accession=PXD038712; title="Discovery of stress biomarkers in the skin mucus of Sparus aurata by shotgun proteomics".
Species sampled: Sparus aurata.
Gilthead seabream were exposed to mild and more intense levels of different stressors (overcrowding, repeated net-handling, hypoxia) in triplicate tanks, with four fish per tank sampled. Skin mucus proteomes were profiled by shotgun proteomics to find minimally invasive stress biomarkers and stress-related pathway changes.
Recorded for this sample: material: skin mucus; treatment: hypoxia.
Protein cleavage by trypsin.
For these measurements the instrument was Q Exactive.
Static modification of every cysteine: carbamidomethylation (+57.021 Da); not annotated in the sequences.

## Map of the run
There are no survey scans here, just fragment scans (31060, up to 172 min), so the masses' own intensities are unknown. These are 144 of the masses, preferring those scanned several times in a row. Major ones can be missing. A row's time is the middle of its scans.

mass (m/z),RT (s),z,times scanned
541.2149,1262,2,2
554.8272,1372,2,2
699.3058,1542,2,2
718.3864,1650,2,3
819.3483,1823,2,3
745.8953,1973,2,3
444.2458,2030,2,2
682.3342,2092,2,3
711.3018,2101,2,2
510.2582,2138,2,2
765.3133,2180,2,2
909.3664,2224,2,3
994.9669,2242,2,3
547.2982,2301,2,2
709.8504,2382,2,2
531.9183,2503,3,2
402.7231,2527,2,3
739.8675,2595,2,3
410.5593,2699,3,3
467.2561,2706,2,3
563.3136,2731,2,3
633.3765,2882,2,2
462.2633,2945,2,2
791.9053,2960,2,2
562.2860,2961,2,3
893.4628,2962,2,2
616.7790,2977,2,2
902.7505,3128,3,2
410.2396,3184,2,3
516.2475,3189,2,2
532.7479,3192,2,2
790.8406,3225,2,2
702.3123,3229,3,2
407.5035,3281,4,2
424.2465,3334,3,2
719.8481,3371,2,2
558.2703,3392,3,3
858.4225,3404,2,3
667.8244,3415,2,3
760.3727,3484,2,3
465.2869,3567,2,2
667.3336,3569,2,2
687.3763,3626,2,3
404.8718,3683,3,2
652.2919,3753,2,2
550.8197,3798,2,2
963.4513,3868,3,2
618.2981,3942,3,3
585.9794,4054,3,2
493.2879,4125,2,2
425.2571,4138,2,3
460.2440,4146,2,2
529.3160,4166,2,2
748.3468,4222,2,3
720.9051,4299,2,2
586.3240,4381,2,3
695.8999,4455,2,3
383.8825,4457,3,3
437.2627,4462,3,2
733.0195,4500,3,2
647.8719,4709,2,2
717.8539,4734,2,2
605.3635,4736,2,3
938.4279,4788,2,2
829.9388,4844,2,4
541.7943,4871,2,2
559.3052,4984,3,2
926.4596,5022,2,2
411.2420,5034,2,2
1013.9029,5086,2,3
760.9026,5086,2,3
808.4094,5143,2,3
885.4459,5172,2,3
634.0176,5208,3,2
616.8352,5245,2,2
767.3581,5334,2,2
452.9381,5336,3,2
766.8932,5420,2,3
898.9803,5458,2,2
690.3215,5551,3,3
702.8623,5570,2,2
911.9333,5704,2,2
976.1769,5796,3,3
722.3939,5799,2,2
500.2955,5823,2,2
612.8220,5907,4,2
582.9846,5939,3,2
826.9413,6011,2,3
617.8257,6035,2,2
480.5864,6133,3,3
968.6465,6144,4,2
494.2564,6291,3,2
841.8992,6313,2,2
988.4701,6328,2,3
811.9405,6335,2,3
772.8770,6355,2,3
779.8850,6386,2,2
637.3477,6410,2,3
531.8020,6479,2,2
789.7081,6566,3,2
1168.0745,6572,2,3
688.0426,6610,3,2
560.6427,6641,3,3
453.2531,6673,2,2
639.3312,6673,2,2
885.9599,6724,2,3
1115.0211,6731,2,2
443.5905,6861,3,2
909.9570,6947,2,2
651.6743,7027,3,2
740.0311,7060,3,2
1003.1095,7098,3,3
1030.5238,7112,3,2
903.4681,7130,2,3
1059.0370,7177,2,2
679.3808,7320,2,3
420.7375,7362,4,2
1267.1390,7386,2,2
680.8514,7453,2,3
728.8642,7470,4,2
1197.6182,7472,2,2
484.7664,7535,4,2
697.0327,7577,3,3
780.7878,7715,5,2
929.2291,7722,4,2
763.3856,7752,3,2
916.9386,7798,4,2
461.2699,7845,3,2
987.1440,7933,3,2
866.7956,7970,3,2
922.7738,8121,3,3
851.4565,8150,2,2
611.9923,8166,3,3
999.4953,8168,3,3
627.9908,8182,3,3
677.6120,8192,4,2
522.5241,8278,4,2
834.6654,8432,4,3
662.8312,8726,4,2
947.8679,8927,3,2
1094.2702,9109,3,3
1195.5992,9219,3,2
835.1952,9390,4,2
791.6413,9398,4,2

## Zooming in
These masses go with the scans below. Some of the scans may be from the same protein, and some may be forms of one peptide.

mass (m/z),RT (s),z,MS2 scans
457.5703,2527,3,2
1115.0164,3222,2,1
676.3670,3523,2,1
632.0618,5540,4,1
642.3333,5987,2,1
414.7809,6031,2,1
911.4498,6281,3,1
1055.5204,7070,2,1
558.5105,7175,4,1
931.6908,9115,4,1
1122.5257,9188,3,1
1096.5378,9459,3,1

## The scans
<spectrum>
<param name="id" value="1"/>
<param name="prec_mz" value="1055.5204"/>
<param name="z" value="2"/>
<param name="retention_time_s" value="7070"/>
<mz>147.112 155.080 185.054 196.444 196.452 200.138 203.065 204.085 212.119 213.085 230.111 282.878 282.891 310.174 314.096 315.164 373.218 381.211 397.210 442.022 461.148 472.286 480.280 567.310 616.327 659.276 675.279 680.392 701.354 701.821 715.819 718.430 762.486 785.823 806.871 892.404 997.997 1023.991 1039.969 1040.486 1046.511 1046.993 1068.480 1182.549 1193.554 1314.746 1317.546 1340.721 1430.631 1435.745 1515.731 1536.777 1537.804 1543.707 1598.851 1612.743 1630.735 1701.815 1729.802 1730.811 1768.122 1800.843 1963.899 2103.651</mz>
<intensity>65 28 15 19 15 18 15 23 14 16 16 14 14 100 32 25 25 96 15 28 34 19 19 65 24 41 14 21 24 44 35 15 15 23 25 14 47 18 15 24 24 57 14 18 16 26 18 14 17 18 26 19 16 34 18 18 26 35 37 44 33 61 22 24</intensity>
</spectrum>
Call: DSEELTNEERNLLSVAYK (confident, 99%)
Annotated peaks: y(2) 310.174; y(3) 381.211; y(1) 147.112; y(5) 567.310; b(16) 1800.843; p-NH3 2+ 1046.993; y(17) 2+ 997.997; b(15) iso1 1730.811; b(11) 2+ 659.276; b(15) 1729.802; a(15) 1701.815; b(12) 2+ 715.819; b(13) 1543.707; b(4) 461.148; b(3)-H2O 314.096; b(14) 1630.735; b(14)-H2O 2+ 806.871; p-H2O 2+ 1046.511; b(17) 1963.899; y(6) 680.392; y(13) 1536.777; y(4) 480.280; b(11) 1317.546; y(12) 1435.745; b(14)-H2O 1612.743; b(12) 1430.631; b(2) 203.065; b(2)-H2O 185.054; b(6) 675.279

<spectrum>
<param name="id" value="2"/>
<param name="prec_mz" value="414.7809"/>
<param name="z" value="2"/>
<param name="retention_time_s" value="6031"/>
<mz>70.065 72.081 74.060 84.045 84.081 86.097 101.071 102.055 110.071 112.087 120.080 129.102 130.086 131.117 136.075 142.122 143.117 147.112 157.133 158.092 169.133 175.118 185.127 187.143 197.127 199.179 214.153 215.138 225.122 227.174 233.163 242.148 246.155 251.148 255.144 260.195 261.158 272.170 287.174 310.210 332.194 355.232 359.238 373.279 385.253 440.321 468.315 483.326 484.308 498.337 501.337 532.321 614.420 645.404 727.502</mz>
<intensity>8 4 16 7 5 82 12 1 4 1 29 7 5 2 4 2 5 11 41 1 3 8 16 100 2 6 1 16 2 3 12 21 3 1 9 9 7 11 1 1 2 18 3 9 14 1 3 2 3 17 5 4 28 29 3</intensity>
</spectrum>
Call: TLLQLLK (confident, 99%)
Annotated peaks: a(2) 187.143; imm L/I 86.097; y(5) 614.420; internal LQ 242.148; internal LLQ 355.232; b(2) 215.138; a(1) 74.060; imm Q 101.071; y(1) 147.112; y(3) 373.279; y(2) 260.195; y(1)-H2O 129.102; imm Q-NH3 84.045; internal LL-CO 199.179; y(4) 501.337; imm K-NH3 84.081; y(1)-NH3 130.086; y(4)-NH3 484.308; internal LL 227.174; internal LLQL 468.315; y(6) 727.502; b(2)-H2O 197.127; y(4)-H2O 483.326; internal LQ-CO 214.153; b(3)-H2O 310.210

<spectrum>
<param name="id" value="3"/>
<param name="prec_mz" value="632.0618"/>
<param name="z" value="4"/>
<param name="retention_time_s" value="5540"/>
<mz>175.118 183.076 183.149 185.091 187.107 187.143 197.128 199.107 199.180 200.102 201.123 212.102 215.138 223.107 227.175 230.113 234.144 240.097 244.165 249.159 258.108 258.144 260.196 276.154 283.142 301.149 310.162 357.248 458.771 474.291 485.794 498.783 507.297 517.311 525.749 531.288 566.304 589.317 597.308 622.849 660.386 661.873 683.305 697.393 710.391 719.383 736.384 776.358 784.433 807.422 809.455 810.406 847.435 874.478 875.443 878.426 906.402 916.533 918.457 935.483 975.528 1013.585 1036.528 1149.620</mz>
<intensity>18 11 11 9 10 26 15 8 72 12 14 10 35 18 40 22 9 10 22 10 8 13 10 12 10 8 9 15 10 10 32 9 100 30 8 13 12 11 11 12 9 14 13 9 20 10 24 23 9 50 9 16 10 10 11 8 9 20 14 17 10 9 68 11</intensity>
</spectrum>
Call: KGIAFPTCVSVNNCVCHHSPLK (fairly confident, 90%)
Annotated peaks: b(5) 517.311; y(13) 2+ 776.358; y(3) 357.248; y(11) 2+ 683.305; b(8) 875.443; y(2) 260.196; y(7) 878.426

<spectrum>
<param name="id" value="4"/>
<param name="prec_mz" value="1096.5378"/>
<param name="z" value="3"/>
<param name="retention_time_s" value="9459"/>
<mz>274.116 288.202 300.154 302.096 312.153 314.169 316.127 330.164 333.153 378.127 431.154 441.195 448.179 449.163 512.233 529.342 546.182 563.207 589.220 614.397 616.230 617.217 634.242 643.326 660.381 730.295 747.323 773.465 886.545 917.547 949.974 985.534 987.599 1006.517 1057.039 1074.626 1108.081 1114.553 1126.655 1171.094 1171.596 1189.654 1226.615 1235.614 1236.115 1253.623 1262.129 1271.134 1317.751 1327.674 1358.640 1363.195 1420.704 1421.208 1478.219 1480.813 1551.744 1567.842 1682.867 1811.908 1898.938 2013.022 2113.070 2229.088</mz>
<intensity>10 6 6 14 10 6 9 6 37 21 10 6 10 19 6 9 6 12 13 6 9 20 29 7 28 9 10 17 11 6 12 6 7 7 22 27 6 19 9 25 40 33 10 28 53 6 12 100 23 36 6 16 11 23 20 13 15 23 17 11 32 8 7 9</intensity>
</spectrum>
Call: NAFDDAIAELDTLSEDSYKDSTLIMQLLR (confident, 99%)
Annotated peaks: y(22) 2+ 1271.134; y(21) 2+ iso1 1236.115; y(20) 2+ iso1 1171.596; b(3) 333.153; y(23) 2+ 1327.674; y(10) 1189.654; y(16) 1898.938; b(6) 634.242; y(21) 2+ 1235.614; y(5) 660.381; y(9) 1074.626; y(20) 2+ 1171.094; y(25) 2+ iso1 1421.208; y(11) 1317.751; y(13) 1567.842; y(18) 2+ 1057.039; internal FDD 378.127; b(6)-NH3 617.217; y(26) 2+ 1478.219; y(19) 2+ 1114.553; internal AFDD 449.163; y(14) 1682.867; y(6) 773.465; y(24) 2+ 1363.195; y(27) 2+ 1551.744; internal DDA 302.096; y(12) 1480.813; y(16) 2+ 949.974; y(22)-H2O 2+ 1262.129; b(5) 563.207; y(7) 886.545; y(25) 2+ 1420.704; y(15) 1811.908; b(7) 747.323; y(21)-H2O 2+ 1226.615; b(4) 448.179; internal LDT-H2O 312.153; b(4)-NH3 431.154; b(7)-NH3 730.295; y(4) 529.342; b(3)-NH3 316.127; b(6)-H2O 616.230; y(18) 2113.070; y(17) 2+ 1006.517; y(8) 987.599; b(5)-NH3 546.182; y(2) 288.202; internal DAI 300.154; internal LDT 330.164; internal IAE 314.169

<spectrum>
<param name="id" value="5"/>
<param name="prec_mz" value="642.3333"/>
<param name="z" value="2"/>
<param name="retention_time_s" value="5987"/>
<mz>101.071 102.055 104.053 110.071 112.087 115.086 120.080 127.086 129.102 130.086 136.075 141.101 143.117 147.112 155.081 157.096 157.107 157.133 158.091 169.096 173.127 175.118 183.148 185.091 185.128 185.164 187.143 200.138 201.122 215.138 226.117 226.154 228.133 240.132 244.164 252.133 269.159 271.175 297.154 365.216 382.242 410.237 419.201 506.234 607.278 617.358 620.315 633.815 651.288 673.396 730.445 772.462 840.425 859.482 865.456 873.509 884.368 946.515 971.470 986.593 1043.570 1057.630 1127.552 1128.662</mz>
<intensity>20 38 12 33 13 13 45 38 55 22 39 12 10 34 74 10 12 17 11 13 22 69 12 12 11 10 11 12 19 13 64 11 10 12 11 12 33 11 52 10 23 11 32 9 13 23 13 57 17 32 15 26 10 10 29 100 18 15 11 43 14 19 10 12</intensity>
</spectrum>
Call: RFDTMPFTLR (fairly confident, 90%)
Annotated peaks: y(1) 175.118; p-NH3 2+ 633.815; imm F 120.080; b(3) 419.201; y(7) 865.456; b(5) 651.288; imm R-NH3 112.087; imm M 104.053; y(1)-H2O 157.107; y(2)-NH3 271.175; y(1)-NH3 158.091; y(9) 1127.552
Probable second peptide in the scan: GPAAITVSNILAR/2 at m/z 641.88, with b(2) 155.081; b(3) 226.117; b(4) 297.154; b(5) 410.237; y(6) 673.396; y(7) 772.462; y(8) 873.509; y(9) 986.593; y(10) 1057.630; y(11) 1128.662

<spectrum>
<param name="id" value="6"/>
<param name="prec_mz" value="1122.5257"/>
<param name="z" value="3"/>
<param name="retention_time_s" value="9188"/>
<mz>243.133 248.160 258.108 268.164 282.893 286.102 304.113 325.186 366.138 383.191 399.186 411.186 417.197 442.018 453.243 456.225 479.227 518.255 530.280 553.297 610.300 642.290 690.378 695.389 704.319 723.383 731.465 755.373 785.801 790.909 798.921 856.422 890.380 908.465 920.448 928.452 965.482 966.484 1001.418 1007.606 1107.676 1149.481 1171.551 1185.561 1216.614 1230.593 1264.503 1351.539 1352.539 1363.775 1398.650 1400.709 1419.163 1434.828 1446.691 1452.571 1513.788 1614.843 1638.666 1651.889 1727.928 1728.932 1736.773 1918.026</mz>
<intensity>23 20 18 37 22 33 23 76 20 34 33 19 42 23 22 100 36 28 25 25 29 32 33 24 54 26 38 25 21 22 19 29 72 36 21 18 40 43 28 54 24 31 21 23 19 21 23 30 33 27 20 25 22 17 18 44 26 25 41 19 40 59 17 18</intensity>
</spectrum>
Call: DSTLIMQLLRDNLTLWTSDNQVEGEDTEE (fairly confident, 90%)
Annotated peaks: b(15) iso1 1728.932; y(13) 1452.571; b(4) 417.197; y(14) 1638.666; b(15) 1727.928; b(4)-H2O 399.186; b(3)-H2O 286.102; y(12) iso1 1352.539; y(12) 1351.539; b(13) 1513.788; b(14) 1614.843; b(12) 1400.709; b(5) 530.280; b(3) 304.113; y(11) 1264.503; b(14)-H2O 2+ 798.921

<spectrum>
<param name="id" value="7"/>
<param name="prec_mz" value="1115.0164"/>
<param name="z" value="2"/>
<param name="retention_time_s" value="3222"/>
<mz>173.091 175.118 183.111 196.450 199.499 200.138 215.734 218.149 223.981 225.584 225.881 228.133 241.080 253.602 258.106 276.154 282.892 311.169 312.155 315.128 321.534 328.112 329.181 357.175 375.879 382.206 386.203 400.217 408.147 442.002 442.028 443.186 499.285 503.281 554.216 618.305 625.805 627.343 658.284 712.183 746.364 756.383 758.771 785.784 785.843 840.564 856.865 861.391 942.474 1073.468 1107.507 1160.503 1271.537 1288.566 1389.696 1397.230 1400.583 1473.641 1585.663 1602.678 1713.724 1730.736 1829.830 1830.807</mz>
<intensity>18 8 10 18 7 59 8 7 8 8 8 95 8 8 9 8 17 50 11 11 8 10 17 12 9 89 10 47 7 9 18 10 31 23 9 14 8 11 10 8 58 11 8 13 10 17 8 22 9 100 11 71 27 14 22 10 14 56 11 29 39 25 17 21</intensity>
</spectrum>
Call: NITAVQEGQQSPDDGADNLEK (confident, 99%)
Annotated peaks: y(10) 1073.468; b(2) 228.133; b(4)-H2O 382.206; y(11) 1160.503; a(2) 200.138; y(7) 746.364; y(14) 1473.641; b(3)-H2O 311.169; b(4) 400.217; y(16)-NH3 1713.724; b(5) 499.285; y(15) 1602.678; y(12)-NH3 1271.537; y(16) 1730.736; y(4) 503.281; y(8) 861.391; internal TA 173.091; b(3) 329.181; y(12) 1288.566; y(5) 618.305; internal VQE 357.175; b(3)-NH3 312.155; internal QEG 315.128; y(15)-NH3 1585.663; b(7) 756.383; b(6) 627.343; internal PDD 328.112; internal QEGQ 443.186; internal QE 258.106; y(16)-H2O 2+ 856.865; y(2) 276.154

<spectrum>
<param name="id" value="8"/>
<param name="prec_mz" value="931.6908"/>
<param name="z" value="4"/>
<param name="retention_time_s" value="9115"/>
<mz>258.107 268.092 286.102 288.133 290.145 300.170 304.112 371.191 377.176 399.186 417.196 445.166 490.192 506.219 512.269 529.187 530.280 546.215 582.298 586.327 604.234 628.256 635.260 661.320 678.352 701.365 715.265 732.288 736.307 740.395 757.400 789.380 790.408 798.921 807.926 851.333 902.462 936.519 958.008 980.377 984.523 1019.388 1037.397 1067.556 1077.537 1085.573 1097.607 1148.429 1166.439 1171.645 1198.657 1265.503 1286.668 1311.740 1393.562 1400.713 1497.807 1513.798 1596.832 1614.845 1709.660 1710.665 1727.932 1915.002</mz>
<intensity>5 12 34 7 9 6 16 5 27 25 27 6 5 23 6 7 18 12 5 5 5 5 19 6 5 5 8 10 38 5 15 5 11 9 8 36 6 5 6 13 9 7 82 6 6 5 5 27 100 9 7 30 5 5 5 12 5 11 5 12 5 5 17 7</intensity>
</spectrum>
Against scan 6, this peptide measures about 358.18 Da heavier. The peaks in common include that scan's b(3), b(4), b(5), b(12), b(13), b(14) and b(15).
Call: DSTLIMQLLRDNLTLWTSDNQVEGEDTEESRD (confident, 99%)
Annotated peaks: y(10) 1166.439; y(9) 1037.397; y(6) 736.307; y(7) 851.333; b(3)-H2O 286.102; y(11) 1265.503; y(3) 377.176; b(4) 417.196; y(10)-H2O 1148.429; b(4)-H2O 399.186; y(4) 506.219; y(5) 635.260; b(5) 530.280; b(15) 1727.932; b(3) 304.112; b(13) 2+ 757.400; y(8) 980.377; b(12) 1400.713; b(14) 1614.845; b(13) 1513.798; b(10) 1171.645; b(14)-H2O 2+ 798.921; y(2) 290.145; b(14) 2+ 807.926; internal WT 288.133; y(9)-H2O 1019.388; b(8) 902.462; b(6) 661.320; internal SDNQ 445.166; b(5)-H2O 512.269; internal LW 300.170; y(15) iso1 1710.665; b(11) 1286.668; b(14)-H2O 1596.832; b(10) 2+ 586.327; internal WTSD 490.192; y(12) 1393.562; y(15) 1709.660; b(7) 789.380

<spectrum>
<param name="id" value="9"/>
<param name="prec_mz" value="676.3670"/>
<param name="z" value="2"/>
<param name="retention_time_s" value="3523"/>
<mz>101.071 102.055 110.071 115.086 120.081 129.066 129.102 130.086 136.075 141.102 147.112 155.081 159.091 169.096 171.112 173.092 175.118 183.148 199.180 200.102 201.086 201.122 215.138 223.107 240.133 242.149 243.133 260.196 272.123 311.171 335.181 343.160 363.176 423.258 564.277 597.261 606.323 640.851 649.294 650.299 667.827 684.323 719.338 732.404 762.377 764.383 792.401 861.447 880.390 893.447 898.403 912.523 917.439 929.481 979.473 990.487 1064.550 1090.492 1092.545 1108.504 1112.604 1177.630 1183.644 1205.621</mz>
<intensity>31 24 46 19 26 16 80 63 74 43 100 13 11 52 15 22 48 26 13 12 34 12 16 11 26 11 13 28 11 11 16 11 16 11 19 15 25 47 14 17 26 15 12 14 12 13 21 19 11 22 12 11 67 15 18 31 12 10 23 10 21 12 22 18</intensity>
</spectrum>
Call: APAAESRVFYLK (fairly confident, 90%)
Annotated peaks: y(1) 147.112; y(1)-H2O 129.102; imm Y 136.075; y(1)-NH3 130.086; b(2) 169.096; y(11) 2+ 640.851; a(2) 141.102; y(2) 260.196; imm F 120.081; b(3) 240.133; imm E 102.055; b(10) 1092.545; y(10) 1183.644; y(9) 1112.604; b(11) 1205.621; b(9) 929.481; a(11) 1177.630; a(10) 1064.550; y(7) 912.523; b(4) 311.171; y(3) 423.258; internal AAE 272.123

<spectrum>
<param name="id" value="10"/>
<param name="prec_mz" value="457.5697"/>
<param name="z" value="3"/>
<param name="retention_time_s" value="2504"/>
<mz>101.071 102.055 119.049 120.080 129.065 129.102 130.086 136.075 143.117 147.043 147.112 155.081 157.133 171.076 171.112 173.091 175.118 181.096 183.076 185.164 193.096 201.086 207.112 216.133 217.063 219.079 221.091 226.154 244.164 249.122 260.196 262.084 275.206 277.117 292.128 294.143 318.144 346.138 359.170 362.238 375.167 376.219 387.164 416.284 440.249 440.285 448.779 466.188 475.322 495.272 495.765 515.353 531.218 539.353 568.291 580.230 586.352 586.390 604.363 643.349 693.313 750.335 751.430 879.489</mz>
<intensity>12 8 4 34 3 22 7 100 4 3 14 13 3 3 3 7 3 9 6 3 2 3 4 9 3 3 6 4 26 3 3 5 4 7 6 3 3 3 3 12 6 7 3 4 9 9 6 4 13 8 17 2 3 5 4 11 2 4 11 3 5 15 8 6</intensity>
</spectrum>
Call: EAYQGAFEISKK (confident, 99%)
Annotated peaks: imm Y 136.075; imm F 120.080; y(1)-H2O 129.102; y(9)-NH3 2+ 495.765; y(1) 147.112; y(4) 475.322; imm Q 101.071; y(3) 362.238; y(5) 604.363; internal SK 216.133; y(8) 2+ 440.249; y(9)-H2O 2+ 495.272; a(1) 102.055; y(6) 751.430; y(6) 2+ 376.219; a(2) 173.091; internal FE 277.117; y(1)-NH3 130.086; internal YQ 292.128; y(8) 879.489; b(2)-H2O 183.076; y(2) 275.206; b(2) 201.086; internal FE-CO 249.122; internal GA 129.065; b(5)-H2O 531.218; b(3)-H2O 346.138; y(5)-H2O 586.352
Probable second peptide in the scan: YGLNMCR/2 at m/z 457.20, with y(1) 175.118; b(2) 221.091; y(3) 466.188; y(4) 580.230; y(5) 693.313; y(6) 750.335

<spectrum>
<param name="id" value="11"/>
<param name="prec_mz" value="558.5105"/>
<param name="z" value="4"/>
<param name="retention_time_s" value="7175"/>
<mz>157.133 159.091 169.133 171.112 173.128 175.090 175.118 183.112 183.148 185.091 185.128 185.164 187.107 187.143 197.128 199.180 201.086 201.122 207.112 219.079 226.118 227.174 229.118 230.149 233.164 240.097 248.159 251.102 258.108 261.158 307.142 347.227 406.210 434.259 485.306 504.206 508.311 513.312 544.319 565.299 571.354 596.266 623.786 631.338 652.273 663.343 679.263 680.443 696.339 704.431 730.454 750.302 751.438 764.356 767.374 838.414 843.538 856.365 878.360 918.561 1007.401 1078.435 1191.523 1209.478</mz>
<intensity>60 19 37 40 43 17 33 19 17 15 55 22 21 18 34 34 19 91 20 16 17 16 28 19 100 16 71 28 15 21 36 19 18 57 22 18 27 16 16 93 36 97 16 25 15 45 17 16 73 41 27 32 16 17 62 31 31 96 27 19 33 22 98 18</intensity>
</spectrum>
Call: LAEQAERYDDMAAAMMSVTK (fairly confident, 90%)
Annotated peaks: b(10) 1191.523; b(10) 2+ 596.266; y(5) 565.299; y(6) 696.339; y(2) 248.159; y(7) 767.374; a(2) 157.133; y(4) 434.259; b(2) 185.128; y(8) 838.414; y(3) 347.227; y(2)-H2O 230.149

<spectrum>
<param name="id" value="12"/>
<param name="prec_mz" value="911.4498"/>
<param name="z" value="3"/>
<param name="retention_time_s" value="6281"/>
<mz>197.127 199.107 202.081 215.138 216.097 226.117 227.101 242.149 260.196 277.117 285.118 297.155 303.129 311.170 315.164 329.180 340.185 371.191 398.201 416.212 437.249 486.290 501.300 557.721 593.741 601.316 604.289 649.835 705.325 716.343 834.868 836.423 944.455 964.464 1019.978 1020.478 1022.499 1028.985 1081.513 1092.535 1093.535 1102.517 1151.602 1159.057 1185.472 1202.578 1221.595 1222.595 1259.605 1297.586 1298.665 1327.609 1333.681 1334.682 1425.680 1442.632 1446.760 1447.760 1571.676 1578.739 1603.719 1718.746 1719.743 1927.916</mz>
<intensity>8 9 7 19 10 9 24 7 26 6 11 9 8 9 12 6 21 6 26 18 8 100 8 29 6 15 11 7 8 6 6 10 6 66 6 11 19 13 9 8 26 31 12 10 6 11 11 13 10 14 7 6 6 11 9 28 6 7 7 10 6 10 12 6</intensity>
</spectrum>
Call: ITNSLFEPELYKSEHEVDDPELK (confident, 99%)
Annotated peaks: y(4) 486.290; y(16) 2+ 964.464; y(18) 2+ 1102.517; y(2) 260.196; b(4)-H2O 398.201; internal EP 227.101; internal PEL 340.185; b(2) 215.138; b(4) 416.212; y(5) 601.316; y(11) 1297.586; y(17) 2+ 1028.985; internal NSL 315.164; internal TNS-H2O 285.118; y(17)-NH3 2+ 1020.478; y(20) 2+ 1202.578; internal TN 216.097; y(19) 2+ 1159.057; y(21) 2+ 1259.605; b(3)-H2O 311.170; internal NSL-H2O 297.155; y(9) 1081.513; internal EP-CO 199.107; y(12) 1425.680; internal TNS 303.129; b(2)-H2O 197.127; internal NS 202.081; y(16) 1927.916; y(8) 944.455; y(6) 716.343; internal FE 277.117; y(17)-H2O 2+ 1019.978; b(3) 329.180

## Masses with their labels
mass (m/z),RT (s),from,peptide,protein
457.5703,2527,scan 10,EAYQGAFEISKK,"Tyrosine 3-monooxygenase/tryptophan 5-monooxygenase activation protein, beta polypeptide like (A0A671V5M6)"
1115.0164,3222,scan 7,NITAVQEGQQSPDDGADNLEK,SPAG9
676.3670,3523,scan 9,APAAESRVFYLK,"Tyrosine 3-monooxygenase/tryptophan 5-monooxygenase activation protein, beta polypeptide like (A0A671V5M6)"
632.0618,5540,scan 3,KGIAFPTCVSVNNCVCHHSPLK,pa2g4b
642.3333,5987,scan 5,RFDTMPFTLR,pa2g4b
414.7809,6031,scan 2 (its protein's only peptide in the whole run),TLLQLLK,HPRT1 (rests on one peptide)
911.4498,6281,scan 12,ITNSLFEPELYKSEHEVDDPELK,pa2g4b
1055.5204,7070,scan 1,DSEELTNEERNLLSVAYK,"Tyrosine 3-monooxygenase/tryptophan 5-monooxygenase activation protein, beta polypeptide like (A0A671V5M6)"
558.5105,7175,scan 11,LAEQAERYDDMAAAMMSVTK,"Tyrosine 3-monooxygenase/tryptophan 5-monooxygenase activation protein, beta polypeptide like (A0A671V5M6)"
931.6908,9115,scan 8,DSTLIMQLLRDNLTLWTSDNQVEGEDTEESRD,"Tyrosine 3-monooxygenase/tryptophan 5-monooxygenase activation protein, beta polypeptide like (A0A671V5M6)"
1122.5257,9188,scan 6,DSTLIMQLLRDNLTLWTSDNQVEGEDTEE,"Tyrosine 3-monooxygenase/tryptophan 5-monooxygenase activation protein, beta polypeptide like (A0A671V5M6)"
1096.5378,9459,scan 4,NAFDDAIAELDTLSEDSYKDSTLIMQLLR,"Tyrosine 3-monooxygenase/tryptophan 5-monooxygenase activation protein, beta polypeptide like (A0A671V5M6)"

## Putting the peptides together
- Scans 1, 4, 6, 8, 9, 10 and 11: 7 peptides of Tyrosine 3-monooxygenase/tryptophan 5-monooxygenase activation protein, beta polypeptide like (LOC115567184, A0A671V5M6). These scans cover residues 15-52, 113-124, 151-162 and 198-248 of its 248 residues.
- Scans 3, 5 and 12: 3 peptides of Proliferation-associated 2G4, b (pa2g4b, A0A671VN43). These scans cover residues 72-93, 272-281 and 333-355 of its 392 residues.